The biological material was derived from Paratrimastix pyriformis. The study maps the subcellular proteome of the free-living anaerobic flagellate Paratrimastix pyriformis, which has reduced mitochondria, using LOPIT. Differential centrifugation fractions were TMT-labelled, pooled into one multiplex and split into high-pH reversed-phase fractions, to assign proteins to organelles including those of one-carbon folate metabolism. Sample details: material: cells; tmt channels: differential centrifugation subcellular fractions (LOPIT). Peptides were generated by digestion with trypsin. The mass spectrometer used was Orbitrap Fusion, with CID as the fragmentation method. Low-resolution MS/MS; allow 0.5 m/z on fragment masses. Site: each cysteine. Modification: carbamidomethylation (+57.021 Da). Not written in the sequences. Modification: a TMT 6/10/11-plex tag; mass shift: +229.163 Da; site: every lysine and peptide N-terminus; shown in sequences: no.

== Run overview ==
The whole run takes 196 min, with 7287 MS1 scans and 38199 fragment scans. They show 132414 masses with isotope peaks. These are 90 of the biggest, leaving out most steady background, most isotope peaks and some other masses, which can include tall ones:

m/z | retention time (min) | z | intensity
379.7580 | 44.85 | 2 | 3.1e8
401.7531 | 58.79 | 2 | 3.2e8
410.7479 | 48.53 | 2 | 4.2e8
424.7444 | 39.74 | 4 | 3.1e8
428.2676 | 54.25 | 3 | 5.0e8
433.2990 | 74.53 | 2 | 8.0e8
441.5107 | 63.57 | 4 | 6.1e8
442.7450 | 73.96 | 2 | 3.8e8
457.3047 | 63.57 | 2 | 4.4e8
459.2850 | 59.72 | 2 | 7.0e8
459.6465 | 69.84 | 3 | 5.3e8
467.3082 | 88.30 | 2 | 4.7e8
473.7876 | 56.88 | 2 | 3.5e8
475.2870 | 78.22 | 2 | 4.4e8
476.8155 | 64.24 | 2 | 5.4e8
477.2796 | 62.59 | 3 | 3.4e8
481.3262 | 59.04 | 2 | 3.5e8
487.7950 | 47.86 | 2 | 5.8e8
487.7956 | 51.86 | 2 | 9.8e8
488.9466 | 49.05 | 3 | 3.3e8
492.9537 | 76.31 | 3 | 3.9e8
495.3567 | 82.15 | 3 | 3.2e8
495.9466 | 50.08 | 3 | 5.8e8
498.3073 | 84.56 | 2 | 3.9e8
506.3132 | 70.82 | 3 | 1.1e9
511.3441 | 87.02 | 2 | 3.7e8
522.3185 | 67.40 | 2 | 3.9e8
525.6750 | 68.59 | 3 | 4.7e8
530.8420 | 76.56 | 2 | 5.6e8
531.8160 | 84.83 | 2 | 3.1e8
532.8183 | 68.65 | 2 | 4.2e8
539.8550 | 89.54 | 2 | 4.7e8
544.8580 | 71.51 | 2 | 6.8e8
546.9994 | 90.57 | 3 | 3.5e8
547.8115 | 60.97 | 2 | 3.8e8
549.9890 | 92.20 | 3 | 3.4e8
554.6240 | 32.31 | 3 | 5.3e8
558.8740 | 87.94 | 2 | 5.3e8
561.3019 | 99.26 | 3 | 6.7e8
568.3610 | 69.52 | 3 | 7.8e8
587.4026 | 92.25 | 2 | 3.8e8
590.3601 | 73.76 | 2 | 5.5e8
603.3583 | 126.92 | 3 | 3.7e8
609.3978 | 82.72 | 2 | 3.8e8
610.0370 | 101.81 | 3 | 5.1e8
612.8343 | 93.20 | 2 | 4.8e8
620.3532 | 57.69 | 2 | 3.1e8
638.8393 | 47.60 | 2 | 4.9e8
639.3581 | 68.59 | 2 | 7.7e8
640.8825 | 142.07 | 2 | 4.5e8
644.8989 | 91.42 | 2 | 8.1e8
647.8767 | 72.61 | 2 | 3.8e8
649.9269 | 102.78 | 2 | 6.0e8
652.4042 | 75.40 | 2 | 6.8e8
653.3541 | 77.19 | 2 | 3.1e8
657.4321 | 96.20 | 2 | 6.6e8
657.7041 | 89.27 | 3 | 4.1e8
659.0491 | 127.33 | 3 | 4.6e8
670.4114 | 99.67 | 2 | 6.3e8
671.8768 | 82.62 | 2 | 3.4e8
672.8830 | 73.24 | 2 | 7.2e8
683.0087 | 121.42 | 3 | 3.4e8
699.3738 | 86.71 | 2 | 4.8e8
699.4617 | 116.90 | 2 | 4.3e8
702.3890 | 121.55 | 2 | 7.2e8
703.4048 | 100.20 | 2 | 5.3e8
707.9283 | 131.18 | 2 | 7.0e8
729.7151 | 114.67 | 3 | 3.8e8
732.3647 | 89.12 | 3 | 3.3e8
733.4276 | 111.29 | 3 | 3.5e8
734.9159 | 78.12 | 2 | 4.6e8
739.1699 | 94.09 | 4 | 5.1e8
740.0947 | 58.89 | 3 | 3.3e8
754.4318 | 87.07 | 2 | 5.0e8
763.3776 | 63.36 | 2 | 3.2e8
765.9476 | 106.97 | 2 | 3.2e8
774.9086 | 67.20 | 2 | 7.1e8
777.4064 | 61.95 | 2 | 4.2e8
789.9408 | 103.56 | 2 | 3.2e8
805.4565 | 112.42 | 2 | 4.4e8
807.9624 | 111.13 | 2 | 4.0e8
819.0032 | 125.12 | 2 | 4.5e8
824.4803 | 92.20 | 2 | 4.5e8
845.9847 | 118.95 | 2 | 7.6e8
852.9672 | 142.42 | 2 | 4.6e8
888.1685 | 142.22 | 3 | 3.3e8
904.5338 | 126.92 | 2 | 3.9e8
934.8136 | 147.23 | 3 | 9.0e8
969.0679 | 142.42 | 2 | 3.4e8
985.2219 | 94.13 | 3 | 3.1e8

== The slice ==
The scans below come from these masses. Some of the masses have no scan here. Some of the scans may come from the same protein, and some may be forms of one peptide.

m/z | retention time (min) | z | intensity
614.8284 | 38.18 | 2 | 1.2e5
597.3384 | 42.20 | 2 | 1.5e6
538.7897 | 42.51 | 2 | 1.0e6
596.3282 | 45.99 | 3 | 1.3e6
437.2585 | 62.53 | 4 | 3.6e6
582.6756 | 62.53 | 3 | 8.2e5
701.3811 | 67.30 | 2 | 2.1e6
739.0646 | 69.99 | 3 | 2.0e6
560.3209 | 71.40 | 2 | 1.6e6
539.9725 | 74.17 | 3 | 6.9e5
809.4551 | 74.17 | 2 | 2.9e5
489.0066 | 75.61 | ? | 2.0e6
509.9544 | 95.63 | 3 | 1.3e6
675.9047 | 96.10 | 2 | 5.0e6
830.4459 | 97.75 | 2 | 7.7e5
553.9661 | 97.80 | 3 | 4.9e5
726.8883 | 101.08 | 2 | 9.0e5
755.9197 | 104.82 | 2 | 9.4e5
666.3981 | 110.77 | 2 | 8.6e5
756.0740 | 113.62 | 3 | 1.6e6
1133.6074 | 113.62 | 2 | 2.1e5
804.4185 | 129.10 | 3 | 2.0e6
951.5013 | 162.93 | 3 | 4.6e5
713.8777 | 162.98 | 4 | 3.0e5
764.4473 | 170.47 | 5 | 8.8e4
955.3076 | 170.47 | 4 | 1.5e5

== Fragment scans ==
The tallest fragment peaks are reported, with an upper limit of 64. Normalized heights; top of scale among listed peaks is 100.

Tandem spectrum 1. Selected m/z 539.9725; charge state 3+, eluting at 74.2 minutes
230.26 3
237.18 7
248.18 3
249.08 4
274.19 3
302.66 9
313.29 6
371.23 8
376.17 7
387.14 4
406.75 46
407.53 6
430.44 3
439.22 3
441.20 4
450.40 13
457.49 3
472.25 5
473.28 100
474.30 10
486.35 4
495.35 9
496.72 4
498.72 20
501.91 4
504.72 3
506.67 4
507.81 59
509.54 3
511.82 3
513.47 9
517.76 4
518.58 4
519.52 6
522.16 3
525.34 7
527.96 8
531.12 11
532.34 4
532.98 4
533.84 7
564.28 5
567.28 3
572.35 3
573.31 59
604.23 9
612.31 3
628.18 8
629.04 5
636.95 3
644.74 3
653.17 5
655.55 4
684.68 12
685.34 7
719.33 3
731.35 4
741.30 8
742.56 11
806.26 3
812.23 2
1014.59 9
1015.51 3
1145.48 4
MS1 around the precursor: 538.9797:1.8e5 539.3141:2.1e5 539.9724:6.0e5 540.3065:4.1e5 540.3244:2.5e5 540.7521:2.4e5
Candidate: QQAALASDMPK, 0.99
Protein: IQ calmodulin-binding motif protein (PAPYR_3315, A0ABQ8UPU4)
Marked peaks:
| m/z | ion |
|---|---|
| 302.66 | y3++ |
| 371.23 | b5++ |
| 376.17 | y1 |
| 406.75 | b6++ |
| 439.22 | y6++ |
| 450.40 | b7++ |
| 473.28 | y2 |
| 474.30 | y2 isotope |
| 498.72 | b8-H2O++ |
| 507.81 | b8++ |
| 531.12 | y8++ |
| 573.31 | b9++ |
| 604.23 | y3 |
| 628.18 | b4 |
| 719.33 | y4 |
| 741.30 | b5 |
| 806.26 | y5 |
| 1014.59 | b8 |
| 1015.51 | b8 isotope |
| 1145.48 | b9 |

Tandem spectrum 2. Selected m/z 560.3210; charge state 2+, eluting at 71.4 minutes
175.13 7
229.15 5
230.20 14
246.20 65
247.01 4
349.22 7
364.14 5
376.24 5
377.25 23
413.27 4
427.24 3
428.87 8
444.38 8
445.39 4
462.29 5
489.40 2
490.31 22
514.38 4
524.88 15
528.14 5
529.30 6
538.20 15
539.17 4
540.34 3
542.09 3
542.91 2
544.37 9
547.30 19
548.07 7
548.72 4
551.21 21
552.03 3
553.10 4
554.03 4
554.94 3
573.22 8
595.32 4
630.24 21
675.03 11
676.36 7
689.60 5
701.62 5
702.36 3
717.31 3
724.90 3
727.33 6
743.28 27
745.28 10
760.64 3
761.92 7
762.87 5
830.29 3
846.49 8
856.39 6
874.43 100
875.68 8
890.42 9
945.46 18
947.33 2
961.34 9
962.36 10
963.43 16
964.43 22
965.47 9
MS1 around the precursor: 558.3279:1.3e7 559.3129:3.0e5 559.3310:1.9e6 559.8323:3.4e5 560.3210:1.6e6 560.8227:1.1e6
Candidate: FLGPTEAR, 0.99
Protein: Uncharacterized protein (PAPYR_5637, A0ABQ8UMV8)
Marked peaks:
| m/z | ion |
|---|---|
| 175.13 | y1 |
| 229.15 | y2-NH3 |
| 246.20 | y2 |
| 349.22 | a1 |
| 377.25 | b1 |
| 462.29 | a2 |
| 490.31 | b2 |
| 529.30 | b3-H2O |
| 547.30 | b3 |
| 551.21 | parent-H2O++ |
| 573.22 | y5 |
| 630.24 | y6 |
| 727.33 | b5-H2O |
| 743.28 | y7 |
| 745.28 | b5 |
| 856.39 | b6-H2O |
| 874.43 | b6 |
| 945.46 | b7 |

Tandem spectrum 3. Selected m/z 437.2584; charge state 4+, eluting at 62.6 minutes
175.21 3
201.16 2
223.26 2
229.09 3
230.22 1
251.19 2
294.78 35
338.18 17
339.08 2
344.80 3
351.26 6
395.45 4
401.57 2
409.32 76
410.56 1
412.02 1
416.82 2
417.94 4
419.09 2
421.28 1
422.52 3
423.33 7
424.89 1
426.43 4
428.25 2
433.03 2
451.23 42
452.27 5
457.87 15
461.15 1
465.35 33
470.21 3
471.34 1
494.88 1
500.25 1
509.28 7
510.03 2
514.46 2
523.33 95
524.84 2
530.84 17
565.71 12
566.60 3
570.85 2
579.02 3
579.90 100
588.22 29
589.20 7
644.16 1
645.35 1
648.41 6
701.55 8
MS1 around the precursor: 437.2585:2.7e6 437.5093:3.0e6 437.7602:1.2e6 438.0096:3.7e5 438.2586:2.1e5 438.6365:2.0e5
Candidate: TKEPMIHIYR, 0.99
Protein: Transcription initiation factor TFIID subunit 15 (PAPYR_3551, A0ABQ8ULV8)
Marked peaks:
| m/z | ion |
|---|---|
| 175.21 | y1 |
| 294.78 | y4++ |
| 338.18 | y2 |
| 344.80 | b2++ |
| 351.26 | y5++ |
| 409.32 | b3++ |
| 451.23 | y3 |
| 452.27 | y3 isotope |
| 457.87 | b4++ |
| 465.35 | y7++ |
| 523.33 | b5++ |
| 579.90 | b6++ |
| 588.22 | y4 |
| 589.20 | y4 isotope |
| 648.41 | b7++ |
| 701.55 | y5 |

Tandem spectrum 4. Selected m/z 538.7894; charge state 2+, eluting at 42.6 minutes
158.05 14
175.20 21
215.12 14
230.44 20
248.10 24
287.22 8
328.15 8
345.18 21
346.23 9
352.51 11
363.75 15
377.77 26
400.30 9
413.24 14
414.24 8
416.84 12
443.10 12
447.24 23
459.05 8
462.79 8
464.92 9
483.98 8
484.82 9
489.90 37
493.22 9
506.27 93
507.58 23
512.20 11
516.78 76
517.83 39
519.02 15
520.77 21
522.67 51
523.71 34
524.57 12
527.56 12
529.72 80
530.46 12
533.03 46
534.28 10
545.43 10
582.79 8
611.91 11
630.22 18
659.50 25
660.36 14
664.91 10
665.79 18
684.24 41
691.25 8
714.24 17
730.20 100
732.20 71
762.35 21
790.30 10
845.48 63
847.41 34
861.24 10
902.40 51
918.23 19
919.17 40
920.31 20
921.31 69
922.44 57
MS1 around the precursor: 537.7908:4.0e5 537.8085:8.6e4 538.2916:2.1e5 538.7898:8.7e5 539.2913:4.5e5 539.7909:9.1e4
Candidate: GCSPTLGR, 0.75; alternatively something else, 0.25
Protein: Uncharacterized protein (PAPYR_5637, A0ABQ8UMV8), if the peptide is right
Marked peaks:
| m/z | ion |
|---|---|
| 158.05 | y1-NH3 |
| 175.20 | y1 |
| 287.22 | b1 |
| 328.15 | y3-NH3 |
| 345.18 | y3 |
| 447.24 | b2 |
| 506.27 | a3 |
| 529.72 | parent-H2O++ |
| 630.22 | y6 |
| 732.20 | b5 |
| 790.30 | y7 |
| 845.48 | b6 |
| 902.40 | b7 |

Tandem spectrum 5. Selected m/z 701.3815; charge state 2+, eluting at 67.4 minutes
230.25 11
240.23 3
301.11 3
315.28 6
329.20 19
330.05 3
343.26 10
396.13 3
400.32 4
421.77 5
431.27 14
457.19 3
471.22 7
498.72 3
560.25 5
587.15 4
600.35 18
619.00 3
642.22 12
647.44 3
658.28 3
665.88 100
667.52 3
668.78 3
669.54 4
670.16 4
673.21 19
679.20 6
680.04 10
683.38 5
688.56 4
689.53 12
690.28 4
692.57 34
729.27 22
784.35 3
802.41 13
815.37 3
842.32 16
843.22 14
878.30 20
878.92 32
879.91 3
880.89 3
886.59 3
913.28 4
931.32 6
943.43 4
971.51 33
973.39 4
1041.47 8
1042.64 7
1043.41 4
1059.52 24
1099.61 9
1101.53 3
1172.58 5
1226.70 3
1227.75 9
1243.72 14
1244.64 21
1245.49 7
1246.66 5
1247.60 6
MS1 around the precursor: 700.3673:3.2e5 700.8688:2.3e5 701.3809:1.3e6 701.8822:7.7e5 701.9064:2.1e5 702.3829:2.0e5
Candidate: IQEELEQQR, 0.99
Protein: Uncharacterized protein (PAPYR_11747, A0ABQ8U8M4)
Marked peaks:
| m/z | ion |
|---|---|
| 315.28 | a1 |
| 343.26 | b1 |
| 431.27 | y3 |
| 471.22 | b2 |
| 560.25 | y4 |
| 600.35 | b3 |
| 673.21 | y5 |
| 692.57 | parent-H2O++ |
| 729.27 | b4 |
| 784.35 | y6-H2O |
| 802.41 | y6 |
| 971.51 | b6 |
| 1041.47 | y8-H2O |
| 1059.52 | y8 |
| 1099.61 | b7 |
| 1227.75 | b8 |

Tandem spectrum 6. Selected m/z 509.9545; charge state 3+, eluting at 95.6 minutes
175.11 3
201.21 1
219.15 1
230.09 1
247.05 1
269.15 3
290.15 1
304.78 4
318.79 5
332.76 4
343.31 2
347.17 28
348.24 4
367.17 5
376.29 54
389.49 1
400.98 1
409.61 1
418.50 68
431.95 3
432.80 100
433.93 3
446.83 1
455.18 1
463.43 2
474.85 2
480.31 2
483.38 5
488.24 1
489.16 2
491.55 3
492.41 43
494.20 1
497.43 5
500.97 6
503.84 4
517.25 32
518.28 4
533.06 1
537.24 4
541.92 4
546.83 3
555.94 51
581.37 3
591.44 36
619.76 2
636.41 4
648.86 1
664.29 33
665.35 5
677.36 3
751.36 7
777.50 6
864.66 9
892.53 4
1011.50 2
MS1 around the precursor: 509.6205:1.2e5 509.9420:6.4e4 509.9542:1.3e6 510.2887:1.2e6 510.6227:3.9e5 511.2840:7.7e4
Candidate: HIGVDLFVAGDR, 0.99
Protein: Uncharacterized protein (PAPYR_5637, A0ABQ8UMV8)
Marked peaks:
| m/z | ion |
|---|---|
| 175.11 | y1 |
| 269.15 | b3++ |
| 318.79 | b4++ |
| 332.76 | y6++ |
| 347.17 | y3 |
| 367.17 | b1 |
| 376.29 | b5++ |
| 418.50 | y4 |
| 432.80 | b6++ |
| 480.31 | b2 |
| 497.43 | b7-H2O++ |
| 517.25 | y5 |
| 518.28 | y5 isotope |
| 537.24 | b3 |
| 546.83 | b8-H2O++ |
| 555.94 | b8++ |
| 581.37 | y11++ |
| 591.44 | b9++ |
| 636.41 | b4 |
| 664.29 | y6 |
| 665.35 | y6 isotope |
| 677.36 | b11++ |
| 751.36 | b5 |
| 777.50 | y7 |
| 864.66 | b6 |
| 892.53 | y8 |

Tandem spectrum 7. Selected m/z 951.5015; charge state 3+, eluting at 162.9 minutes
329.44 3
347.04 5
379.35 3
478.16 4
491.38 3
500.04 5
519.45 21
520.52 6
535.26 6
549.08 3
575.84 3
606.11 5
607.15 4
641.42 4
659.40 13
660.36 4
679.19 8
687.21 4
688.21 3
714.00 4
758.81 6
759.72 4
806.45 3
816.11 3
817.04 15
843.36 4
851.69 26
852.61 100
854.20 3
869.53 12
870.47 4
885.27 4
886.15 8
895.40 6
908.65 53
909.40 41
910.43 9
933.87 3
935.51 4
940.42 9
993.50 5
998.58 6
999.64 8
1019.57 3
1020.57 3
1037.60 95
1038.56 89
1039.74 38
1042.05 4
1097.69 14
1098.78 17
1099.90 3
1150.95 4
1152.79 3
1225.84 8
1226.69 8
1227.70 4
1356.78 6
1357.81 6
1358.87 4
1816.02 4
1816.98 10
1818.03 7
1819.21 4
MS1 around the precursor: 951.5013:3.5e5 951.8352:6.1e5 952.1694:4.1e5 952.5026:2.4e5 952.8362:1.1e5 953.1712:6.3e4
Candidate: VGAALDELVQMCDAIPAPLPASAASR, 0.99
Protein: Uncharacterized protein (PAPYR_5637, A0ABQ8UMV8)
Marked peaks:
| m/z | ion |
|---|---|
| 491.38 | y5 |
| 519.45 | y11++ |
| 575.84 | y12++ |
| 659.40 | y7 |
| 660.36 | y7 isotope |
| 851.69 | b14++ or y9-H2O |
| 869.53 | y9 |
| 870.47 | y9 isotope |
| 908.65 | b15++ |
| 940.42 | y10 |
| 998.58 | b8 |
| 1019.57 | y11-H2O |
| 1037.60 | y11 |
| 1097.69 | b9 or b19++ |
| 1356.78 | b11 |
| 1357.81 | b11 isotope |
| 1816.02 | b15 |

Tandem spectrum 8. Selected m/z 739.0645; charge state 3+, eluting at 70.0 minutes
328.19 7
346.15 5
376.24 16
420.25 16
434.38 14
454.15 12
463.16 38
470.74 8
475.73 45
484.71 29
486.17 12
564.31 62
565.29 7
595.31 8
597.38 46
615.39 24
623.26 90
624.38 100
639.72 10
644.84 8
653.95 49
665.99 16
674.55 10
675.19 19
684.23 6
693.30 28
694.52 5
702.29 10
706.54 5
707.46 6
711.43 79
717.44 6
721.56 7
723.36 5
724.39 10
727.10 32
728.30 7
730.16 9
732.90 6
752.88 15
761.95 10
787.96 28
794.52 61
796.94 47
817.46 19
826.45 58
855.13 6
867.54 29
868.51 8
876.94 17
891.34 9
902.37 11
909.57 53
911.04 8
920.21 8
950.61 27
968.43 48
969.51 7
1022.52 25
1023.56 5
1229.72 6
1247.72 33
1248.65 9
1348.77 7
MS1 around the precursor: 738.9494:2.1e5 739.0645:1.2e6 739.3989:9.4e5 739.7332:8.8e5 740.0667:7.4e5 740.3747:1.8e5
Candidate: QQHPFTPQLDTETSK, 0.99
Protein: Uncharacterized protein (PAPYR_11747, A0ABQ8U8M4)
Marked peaks:
| m/z | ion |
|---|---|
| 376.24 | y1 |
| 434.38 | b5++ |
| 463.16 | y2 |
| 484.71 | b6++ |
| 486.17 | b2 |
| 564.31 | y3 |
| 565.29 | y3 isotope |
| 595.31 | a3 |
| 597.38 | b8++ |
| 615.39 | y9-H2O++ |
| 623.26 | b3 |
| 624.38 | y9++ |
| 644.84 | b9-H2O++ |
| 653.95 | b9++ |
| 665.99 | y10-H2O++ |
| 693.30 | y4 |
| 702.29 | b4-H2O or b10-H2O++ |
| 711.43 | b10++ |
| 752.88 | b11-H2O++ |
| 761.95 | b11++ |
| 787.96 | y12-H2O++ |
| 794.52 | y5 |
| 796.94 | y12++ |
| 817.46 | b12-H2O++ |
| 826.45 | b12++ |
| 867.54 | b5 |
| 868.51 | b5 isotope |
| 876.94 | b13++ |
| 891.34 | y6-H2O |
| 909.57 | y6 |
| 950.61 | b6-H2O |
| 968.43 | b6 |
| 969.51 | b6 isotope |
| 1022.52 | y7 |
| 1023.56 | y7 isotope |
| 1229.72 | y9-H2O |
| 1247.72 | y9 |
| 1248.65 | y9 isotope |
| 1348.77 | y10 |

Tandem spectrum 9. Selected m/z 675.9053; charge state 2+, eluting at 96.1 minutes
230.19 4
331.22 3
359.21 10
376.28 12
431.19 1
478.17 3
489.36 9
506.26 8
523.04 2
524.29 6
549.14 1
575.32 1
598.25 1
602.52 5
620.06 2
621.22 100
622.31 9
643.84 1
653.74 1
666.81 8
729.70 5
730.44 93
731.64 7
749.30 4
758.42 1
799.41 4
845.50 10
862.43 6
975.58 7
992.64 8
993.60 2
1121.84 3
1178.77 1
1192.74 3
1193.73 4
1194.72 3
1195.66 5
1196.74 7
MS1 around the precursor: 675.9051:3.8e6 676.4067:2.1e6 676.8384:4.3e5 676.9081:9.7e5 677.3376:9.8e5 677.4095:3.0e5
Candidate: EFN(+0.98)GAIIK, 0.99
Protein: Transcription initiation factor TFIID subunit 15 (PAPYR_3551, A0ABQ8ULV8)
Marked peaks:
| m/z | ion |
|---|---|
| 331.22 | a1 |
| 359.21 | b1 |
| 376.28 | y1 |
| 478.17 | a2 |
| 489.36 | y2 |
| 506.26 | b2 |
| 602.52 | y3 |
| 621.22 | b3 |
| 622.31 | b3 isotope |
| 666.81 | parent-H2O++ |
| 730.44 | y5 |
| 731.64 | y5 isotope |
| 749.30 | b5 |
| 845.50 | y6 |
| 862.43 | b6 |
| 992.64 | y7 |
| 993.60 | y7 isotope |

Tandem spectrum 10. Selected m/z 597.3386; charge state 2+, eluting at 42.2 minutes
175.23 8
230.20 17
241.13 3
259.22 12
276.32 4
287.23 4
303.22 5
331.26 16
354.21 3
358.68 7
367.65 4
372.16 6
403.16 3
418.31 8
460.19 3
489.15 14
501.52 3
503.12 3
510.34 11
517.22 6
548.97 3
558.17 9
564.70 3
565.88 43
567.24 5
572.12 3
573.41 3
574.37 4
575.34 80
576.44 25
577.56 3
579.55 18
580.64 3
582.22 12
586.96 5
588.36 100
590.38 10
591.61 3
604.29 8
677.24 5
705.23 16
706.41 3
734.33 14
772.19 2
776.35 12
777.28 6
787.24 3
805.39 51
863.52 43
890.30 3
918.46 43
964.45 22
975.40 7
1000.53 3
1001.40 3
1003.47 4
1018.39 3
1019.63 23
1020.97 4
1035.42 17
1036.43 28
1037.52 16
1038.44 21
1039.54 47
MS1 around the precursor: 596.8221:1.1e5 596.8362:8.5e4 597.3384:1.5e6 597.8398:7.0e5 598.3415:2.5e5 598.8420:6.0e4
Candidate: TSATSGALTR, 0.99
Protein: Peptidase S1 (PAPYR_9664, A0ABQ8U7R4)
Marked peaks:
| m/z | ion |
|---|---|
| 175.23 | y1 |
| 259.22 | y5++ or y2-NH3 |
| 276.32 | y2 |
| 303.22 | a1 |
| 331.26 | b1 |
| 372.16 | y3-NH3 |
| 418.31 | b2 |
| 460.19 | y4 |
| 489.15 | b3 |
| 517.22 | y5 |
| 588.36 | parent-H2O++ |
| 590.38 | b4 |
| 604.29 | y6 |
| 677.24 | b5 |
| 705.23 | y7 |
| 734.33 | b6 |
| 776.35 | y8 |
| 777.28 | y8 isotope |
| 787.24 | b7-H2O |
| 805.39 | b7 |
| 863.52 | y9 |
| 918.46 | b8 |
| 1001.40 | b9-H2O |
| 1019.63 | b9 |

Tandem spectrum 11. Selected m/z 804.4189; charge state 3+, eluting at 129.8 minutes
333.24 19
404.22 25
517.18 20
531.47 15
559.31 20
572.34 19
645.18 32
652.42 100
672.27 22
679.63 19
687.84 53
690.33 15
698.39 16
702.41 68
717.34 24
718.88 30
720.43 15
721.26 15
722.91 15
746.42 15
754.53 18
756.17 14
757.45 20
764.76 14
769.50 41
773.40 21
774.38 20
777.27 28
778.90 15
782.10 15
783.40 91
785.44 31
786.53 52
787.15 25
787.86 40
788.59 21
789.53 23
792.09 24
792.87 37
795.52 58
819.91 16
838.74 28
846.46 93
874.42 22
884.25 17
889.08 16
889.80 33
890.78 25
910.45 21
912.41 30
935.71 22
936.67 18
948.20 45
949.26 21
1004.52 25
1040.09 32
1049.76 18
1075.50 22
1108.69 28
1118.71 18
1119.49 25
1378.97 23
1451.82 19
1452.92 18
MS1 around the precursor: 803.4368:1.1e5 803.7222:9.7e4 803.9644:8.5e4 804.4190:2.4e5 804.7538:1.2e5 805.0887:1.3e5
Candidate: IEDGLFEGNVAYTAGGALAASR, 0.99
Protein: Uncharacterized protein (PAPYR_8993, A0ABQ8U9J1)
Marked peaks:
| m/z | ion |
|---|---|
| 333.24 | y3 |
| 404.22 | y4 |
| 517.18 | y5 |
| 559.31 | a3 |
| 645.18 | y7 |
| 652.42 | b10++ or y14-H2O++ |
| 687.84 | b11++ |
| 690.33 | y15++ |
| 702.41 | y8 |
| 754.53 | y16++ |
| 757.45 | b5 |
| 769.50 | b12++ |
| 773.40 | y9 |
| 819.91 | b13++ |
| 846.46 | b14-H2O++ |
| 874.42 | y10 |
| 884.25 | b15++ or y18++ |
| 912.41 | b16++ |
| 948.20 | b17++ |
| 1004.52 | b18++ |
| 1040.09 | b19++ |
| 1075.50 | b20++ |
| 1108.69 | y12 |
| 1119.49 | b21++ |

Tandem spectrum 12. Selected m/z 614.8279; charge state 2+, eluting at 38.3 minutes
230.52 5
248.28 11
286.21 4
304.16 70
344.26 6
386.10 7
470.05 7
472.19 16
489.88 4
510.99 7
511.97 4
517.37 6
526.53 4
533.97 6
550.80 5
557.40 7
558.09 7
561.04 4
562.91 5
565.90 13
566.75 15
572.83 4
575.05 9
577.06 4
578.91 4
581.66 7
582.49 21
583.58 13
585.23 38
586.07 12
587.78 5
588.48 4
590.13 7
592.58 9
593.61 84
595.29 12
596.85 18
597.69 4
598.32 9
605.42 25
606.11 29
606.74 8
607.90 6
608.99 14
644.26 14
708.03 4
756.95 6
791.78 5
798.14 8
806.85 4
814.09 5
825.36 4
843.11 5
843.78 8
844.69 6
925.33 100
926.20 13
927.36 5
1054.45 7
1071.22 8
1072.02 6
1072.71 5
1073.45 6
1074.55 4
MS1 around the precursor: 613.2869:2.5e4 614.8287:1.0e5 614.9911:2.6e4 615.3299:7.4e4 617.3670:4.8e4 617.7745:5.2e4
Candidate: NQIPQDER, 0.55; alternatively something else, 0.45
Protein: Uncharacterized protein (PAPYR_2014, A0ABQ8UXG5), if the peptide is right
Marked peaks:
| m/z | ion |
|---|---|
| 304.16 | y2 |
| 344.26 | b1 |
| 472.19 | b2 |
| 557.40 | a3 |
| 585.23 | b3 |
| 586.07 | b3 isotope |
| 606.74 | parent-NH3++ |
| 644.26 | y5 |
| 925.33 | b6 |
| 926.20 | b6 isotope |
| 1054.45 | b7 |

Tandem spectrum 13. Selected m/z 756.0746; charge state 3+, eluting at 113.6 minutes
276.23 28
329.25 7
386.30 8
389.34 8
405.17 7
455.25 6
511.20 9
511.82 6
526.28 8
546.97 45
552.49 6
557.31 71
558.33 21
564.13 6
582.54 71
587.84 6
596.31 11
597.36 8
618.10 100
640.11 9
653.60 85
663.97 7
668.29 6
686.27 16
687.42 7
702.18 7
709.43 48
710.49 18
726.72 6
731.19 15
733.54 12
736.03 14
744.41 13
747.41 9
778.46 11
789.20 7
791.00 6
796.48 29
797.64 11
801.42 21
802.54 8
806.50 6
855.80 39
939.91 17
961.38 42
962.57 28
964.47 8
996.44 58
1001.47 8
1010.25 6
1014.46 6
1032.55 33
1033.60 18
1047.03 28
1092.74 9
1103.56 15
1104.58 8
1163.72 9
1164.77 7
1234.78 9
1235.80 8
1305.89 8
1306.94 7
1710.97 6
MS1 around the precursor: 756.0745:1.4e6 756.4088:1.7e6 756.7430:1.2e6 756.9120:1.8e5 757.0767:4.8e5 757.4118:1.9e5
Candidate: VGPLLSPAGAAAACDEPALTR, 0.99
Protein: Uncharacterized protein (PAPYR_5637, A0ABQ8UMV8)
Marked peaks:
| m/z | ion |
|---|---|
| 276.23 | y2 |
| 329.25 | b1 |
| 386.30 | b2 |
| 389.34 | y3 |
| 455.25 | a3 |
| 546.97 | b10++ |
| 552.49 | y10++ |
| 557.31 | y5 |
| 558.33 | y5 isotope |
| 582.54 | b11++ |
| 587.84 | y11++ |
| 596.31 | b4 |
| 618.10 | b12++ |
| 653.60 | b13++ |
| 668.29 | y6-H2O |
| 686.27 | y6 |
| 709.43 | b5 |
| 710.49 | b5 isotope |
| 726.72 | y15-H2O++ |
| 733.54 | b14++ |
| 736.03 | y15++ |
| 778.46 | b6-H2O |
| 791.00 | b15++ |
| 796.48 | b6 |
| 797.64 | b6 isotope |
| 801.42 | y7 |
| 802.54 | y7 isotope |
| 855.80 | b16++ |
| 939.91 | b18++ |
| 961.38 | y8 |
| 962.57 | y8 isotope |
| 964.47 | b8 |
| 996.44 | b19++ |
| 1014.46 | y9-H2O |
| 1032.55 | y9 |
| 1033.60 | y9 isotope |
| 1047.03 | b20++ |
| 1092.74 | b10 |
| 1103.56 | y10 |
| 1104.58 | y10 isotope |
| 1163.72 | b11 |
| 1164.77 | b11 isotope |
| 1234.78 | b12 |
| 1235.80 | b12 isotope |
| 1305.89 | b13 |
| 1306.94 | b13 isotope |

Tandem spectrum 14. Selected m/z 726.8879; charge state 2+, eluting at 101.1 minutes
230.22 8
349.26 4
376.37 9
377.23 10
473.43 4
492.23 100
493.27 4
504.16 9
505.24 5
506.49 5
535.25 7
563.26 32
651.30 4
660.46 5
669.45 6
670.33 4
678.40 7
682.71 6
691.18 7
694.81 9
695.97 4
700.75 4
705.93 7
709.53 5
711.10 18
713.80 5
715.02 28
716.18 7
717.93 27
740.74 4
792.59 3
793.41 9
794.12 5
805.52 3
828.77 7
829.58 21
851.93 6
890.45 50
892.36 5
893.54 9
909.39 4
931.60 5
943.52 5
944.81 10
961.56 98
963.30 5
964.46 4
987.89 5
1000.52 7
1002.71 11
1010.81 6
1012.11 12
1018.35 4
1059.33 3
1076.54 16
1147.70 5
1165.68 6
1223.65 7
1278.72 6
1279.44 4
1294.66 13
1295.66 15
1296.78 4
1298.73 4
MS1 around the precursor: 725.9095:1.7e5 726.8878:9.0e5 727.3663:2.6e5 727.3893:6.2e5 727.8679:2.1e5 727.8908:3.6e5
Candidate: FDAPPSSSFLR, 0.99
Protein: Ion-transporting P-type ATPase (PAPYR_935, A0ABQ8UT67)
Marked peaks:
| m/z | ion |
|---|---|
| 349.26 | a1 |
| 377.23 | b1 |
| 492.23 | b2 |
| 493.27 | b2 isotope |
| 535.25 | a3 |
| 563.26 | b3 |
| 660.46 | b4 |
| 678.40 | y6-H2O |
| 717.93 | parent-H2O++ |
| 793.41 | y7 |
| 890.45 | y8 |
| 931.60 | b7 |
| 943.52 | y9-H2O |
| 961.56 | y9 |
| 1000.52 | b8-H2O |
| 1018.35 | b8 |
| 1076.54 | y10 |
| 1165.68 | b9 |
| 1278.72 | b10 |

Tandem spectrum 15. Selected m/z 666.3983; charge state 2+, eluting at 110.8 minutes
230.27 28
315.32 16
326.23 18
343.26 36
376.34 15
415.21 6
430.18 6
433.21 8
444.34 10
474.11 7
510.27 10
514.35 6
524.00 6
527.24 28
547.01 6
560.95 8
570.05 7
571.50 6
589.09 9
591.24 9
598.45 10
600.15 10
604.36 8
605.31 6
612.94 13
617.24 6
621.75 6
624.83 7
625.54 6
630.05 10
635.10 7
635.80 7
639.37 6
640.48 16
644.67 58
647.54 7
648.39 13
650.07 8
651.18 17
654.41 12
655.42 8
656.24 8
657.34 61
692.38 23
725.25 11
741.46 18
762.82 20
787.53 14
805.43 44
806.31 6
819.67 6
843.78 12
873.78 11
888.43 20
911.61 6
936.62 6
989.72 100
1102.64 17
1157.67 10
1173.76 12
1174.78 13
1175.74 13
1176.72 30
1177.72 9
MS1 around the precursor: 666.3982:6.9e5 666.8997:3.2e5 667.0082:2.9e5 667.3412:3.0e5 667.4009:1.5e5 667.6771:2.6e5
Candidate: ITFTLPSPAR, 0.99
Protein: Vam6/Vps39-like protein vacuolar protein sorting-associated protein 39 (PAPYR_5100, A0ABQ8ULC7)
Marked peaks:
| m/z | ion |
|---|---|
| 315.32 | a1 |
| 326.23 | y3-NH3 |
| 343.26 | y3 or b1 |
| 430.18 | y4 |
| 444.34 | b2 |
| 510.27 | y5-NH3 |
| 527.24 | y5 |
| 591.24 | b3 |
| 640.48 | y6 |
| 657.34 | parent-H2O++ |
| 692.38 | b4 |
| 741.46 | y7 |
| 787.53 | b5-H2O |
| 805.43 | b5 |
| 806.31 | b5 isotope |
| 888.43 | y8 |
| 989.72 | y9 or b7 |
| 1157.67 | b9 |

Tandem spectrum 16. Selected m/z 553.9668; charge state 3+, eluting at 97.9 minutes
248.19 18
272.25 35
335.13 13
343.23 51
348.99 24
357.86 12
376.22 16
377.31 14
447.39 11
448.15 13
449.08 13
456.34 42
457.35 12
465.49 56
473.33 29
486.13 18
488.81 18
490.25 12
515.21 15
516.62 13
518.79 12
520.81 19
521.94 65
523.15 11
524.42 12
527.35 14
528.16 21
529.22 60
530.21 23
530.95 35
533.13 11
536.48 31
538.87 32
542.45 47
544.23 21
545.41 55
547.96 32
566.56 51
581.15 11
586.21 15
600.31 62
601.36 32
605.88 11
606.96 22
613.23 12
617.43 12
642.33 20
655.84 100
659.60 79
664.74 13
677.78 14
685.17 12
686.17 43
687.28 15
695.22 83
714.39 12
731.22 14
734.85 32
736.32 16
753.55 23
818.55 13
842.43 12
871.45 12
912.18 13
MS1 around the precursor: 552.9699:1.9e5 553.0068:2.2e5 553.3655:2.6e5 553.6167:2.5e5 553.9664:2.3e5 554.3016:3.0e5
Candidate: AQATLQSMAWAPR, 0.99
Protein: Uncharacterized protein (PAPYR_5637, A0ABQ8UMV8)
Marked peaks:
| m/z | ion |
|---|---|
| 272.25 | y2 |
| 343.23 | y3 |
| 456.34 | b7-H2O++ |
| 465.49 | b7++ |
| 529.22 | y4 |
| 530.95 | b8++ |
| 547.96 | parent-H2O+++ |
| 566.56 | b9++ |
| 581.15 | y10++ |
| 600.31 | y5 |
| 659.60 | b10++ |
| 695.22 | b11++ |
| 714.39 | b5 or y6-NH3 |
| 818.55 | y7 |
| 842.43 | b6 |

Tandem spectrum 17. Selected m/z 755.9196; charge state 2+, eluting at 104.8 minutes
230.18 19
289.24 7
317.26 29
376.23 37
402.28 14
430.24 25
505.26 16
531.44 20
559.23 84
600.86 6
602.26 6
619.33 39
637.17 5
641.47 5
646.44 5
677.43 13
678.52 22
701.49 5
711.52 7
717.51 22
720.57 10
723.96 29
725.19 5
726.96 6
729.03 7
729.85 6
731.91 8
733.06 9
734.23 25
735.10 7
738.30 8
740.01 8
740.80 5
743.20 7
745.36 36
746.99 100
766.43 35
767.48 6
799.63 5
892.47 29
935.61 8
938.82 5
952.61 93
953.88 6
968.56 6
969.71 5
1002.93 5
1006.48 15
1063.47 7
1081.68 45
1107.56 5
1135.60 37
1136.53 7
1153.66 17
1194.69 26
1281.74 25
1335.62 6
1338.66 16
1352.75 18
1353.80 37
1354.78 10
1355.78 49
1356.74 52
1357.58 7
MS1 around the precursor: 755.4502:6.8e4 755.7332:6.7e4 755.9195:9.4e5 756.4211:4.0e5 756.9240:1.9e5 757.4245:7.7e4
Candidate: SIEWFNEK, 0.99
Protein: Transcription initiation factor TFIID subunit 15 (PAPYR_3551, A0ABQ8ULV8)
Marked peaks:
| m/z | ion |
|---|---|
| 289.24 | a1 |
| 317.26 | b1 |
| 376.23 | y1 |
| 402.28 | a2 |
| 430.24 | b2 |
| 505.26 | y2 |
| 531.44 | a3 |
| 559.23 | b3 |
| 602.26 | y3-NH3 |
| 619.33 | y3 |
| 745.36 | b4 |
| 746.99 | parent-H2O++ |
| 766.43 | y4 |
| 767.48 | y4 isotope |
| 892.47 | b5 |
| 952.61 | y5 |
| 1006.48 | b6 |
| 1063.47 | y6-H2O |
| 1081.68 | y6 |
| 1107.56 | a7 |
| 1135.60 | b7 |
| 1136.53 | b7 isotope |
| 1194.69 | y7 |

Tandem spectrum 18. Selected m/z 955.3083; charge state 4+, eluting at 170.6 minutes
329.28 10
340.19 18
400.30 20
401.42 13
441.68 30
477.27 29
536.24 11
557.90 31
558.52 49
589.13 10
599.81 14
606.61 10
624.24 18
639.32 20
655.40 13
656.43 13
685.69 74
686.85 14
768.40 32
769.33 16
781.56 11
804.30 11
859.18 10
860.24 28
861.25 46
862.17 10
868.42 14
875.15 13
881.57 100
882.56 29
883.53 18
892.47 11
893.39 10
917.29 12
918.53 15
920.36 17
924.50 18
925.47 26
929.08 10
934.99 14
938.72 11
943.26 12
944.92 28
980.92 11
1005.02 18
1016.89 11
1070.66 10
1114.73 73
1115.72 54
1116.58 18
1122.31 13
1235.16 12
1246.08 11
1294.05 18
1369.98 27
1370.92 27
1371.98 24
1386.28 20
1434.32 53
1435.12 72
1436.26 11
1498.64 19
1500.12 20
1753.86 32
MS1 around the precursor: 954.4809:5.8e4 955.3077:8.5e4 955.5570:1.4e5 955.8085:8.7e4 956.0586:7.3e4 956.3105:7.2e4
Candidate: VAPGTILAPPSPPITGIPIEVAQPSAPPPPEVPLLR, 0.90
Protein: Ion-transporting P-type ATPase (PAPYR_935, A0ABQ8UT67)
Marked peaks:
| m/z | ion |
|---|---|
| 329.28 | b1 |
| 400.30 | b2 |
| 557.90 | y10++ |
| 655.40 | b5 |
| 685.69 | y13++ |
| 768.40 | b6 |
| 769.33 | b6 isotope |
| 881.57 | b7 |
| 882.56 | b7 isotope |
| 1114.73 | y10 |
| 1115.72 | y10 isotope |
| 1498.64 | b29++ |

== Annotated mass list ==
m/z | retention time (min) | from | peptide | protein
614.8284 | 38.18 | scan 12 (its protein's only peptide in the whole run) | NQIPQDER (uncertain) | Uncharacterized protein (A0ABQ8UXG5), if the peptide is right (rests on one peptide)
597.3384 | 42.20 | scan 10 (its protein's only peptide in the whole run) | TSATSGALTR | Peptidase S1 (A0ABQ8U7R4) (rests on one peptide)
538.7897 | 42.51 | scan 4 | GCSPTLGR (uncertain) | Uncharacterized protein (A0ABQ8UMV8), if the peptide is right
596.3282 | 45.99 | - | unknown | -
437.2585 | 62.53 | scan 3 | TKEPMIHIYR | Transcription initiation factor TFIID subunit 15 (A0ABQ8ULV8)
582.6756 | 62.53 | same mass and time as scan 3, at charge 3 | TKEPMIHIYR | Transcription initiation factor TFIID subunit 15 (A0ABQ8ULV8)
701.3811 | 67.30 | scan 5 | IQEELEQQR | Uncharacterized protein (A0ABQ8U8M4)
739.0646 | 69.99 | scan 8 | QQHPFTPQLDTETSK | Uncharacterized protein (A0ABQ8U8M4)
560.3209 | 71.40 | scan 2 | FLGPTEAR | Uncharacterized protein (A0ABQ8UMV8)
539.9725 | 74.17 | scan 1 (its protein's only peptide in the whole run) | QQAALASDMPK | IQ calmodulin-binding motif protein (A0ABQ8UPU4) (rests on one peptide)
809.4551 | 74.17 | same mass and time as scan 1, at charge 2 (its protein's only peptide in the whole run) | QQAALASDMPK | IQ calmodulin-binding motif protein (A0ABQ8UPU4) (rests on one peptide)
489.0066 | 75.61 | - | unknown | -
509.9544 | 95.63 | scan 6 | HIGVDLFVAGDR | Uncharacterized protein (A0ABQ8UMV8)
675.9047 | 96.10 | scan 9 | EFN(+0.98)GAIIK | Transcription initiation factor TFIID subunit 15 (A0ABQ8ULV8)
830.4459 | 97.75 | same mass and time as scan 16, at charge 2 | AQATLQSMAWAPR | Uncharacterized protein (A0ABQ8UMV8)
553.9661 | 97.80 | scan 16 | AQATLQSMAWAPR | Uncharacterized protein (A0ABQ8UMV8)
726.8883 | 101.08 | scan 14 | FDAPPSSSFLR | Ion-transporting P-type ATPase (A0ABQ8UT67)
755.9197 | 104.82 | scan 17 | SIEWFNEK | Transcription initiation factor TFIID subunit 15 (A0ABQ8ULV8)
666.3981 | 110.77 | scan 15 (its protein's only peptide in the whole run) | ITFTLPSPAR | Vam6/Vps39-like protein vacuolar protein sorting-associated protein 39 (A0ABQ8ULC7) (rests on one peptide)
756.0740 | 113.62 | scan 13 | VGPLLSPAGAAAACDEPALTR | Uncharacterized protein (A0ABQ8UMV8)
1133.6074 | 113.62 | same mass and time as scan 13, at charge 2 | VGPLLSPAGAAAACDEPALTR | Uncharacterized protein (A0ABQ8UMV8)
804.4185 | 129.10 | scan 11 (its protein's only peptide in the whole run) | IEDGLFEGNVAYTAGGALAASR | Uncharacterized protein (A0ABQ8U9J1) (rests on one peptide)
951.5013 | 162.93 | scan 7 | VGAALDELVQMCDAIPAPLPASAASR | Uncharacterized protein (A0ABQ8UMV8)
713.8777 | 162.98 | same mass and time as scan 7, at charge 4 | VGAALDELVQMCDAIPAPLPASAASR | Uncharacterized protein (A0ABQ8UMV8)
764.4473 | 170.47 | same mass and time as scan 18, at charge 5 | VAPGTILAPPSPPITGIPIEVAQPSAPPPPEVPLLR | Ion-transporting P-type ATPase (A0ABQ8UT67)
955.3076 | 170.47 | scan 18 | VAPGTILAPPSPPITGIPIEVAQPSAPPPPEVPLLR | Ion-transporting P-type ATPase (A0ABQ8UT67)

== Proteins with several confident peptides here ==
- Scans 2, 6, 7, 13 and 16: 5 peptides of Uncharacterized protein (PAPYR_5637, A0ABQ8UMV8). These scans cover residues 125-150, 181-201, 237-249, 892-903 and 969-976 of its 1349 residues. Scan 4 may belong here too.
- Scans 3, 9 and 17: 3 peptides of Transcription initiation factor TFIID subunit 15 (PAPYR_3551, A0ABQ8ULV8). These scans cover residues 38-47 and 70-85 of its 279 residues.
- Scans 5 and 8: 2 peptides of Uncharacterized protein (PAPYR_11747, A0ABQ8U8M4). These scans cover residues 362-376 and 509-517 of its 597 residues.
- Scans 14 and 18: 2 peptides of Ion-transporting P-type ATPase (PAPYR_935, A0ABQ8UT67). These scans cover residues 118-128 and 1049-1084 of its 1281 residues.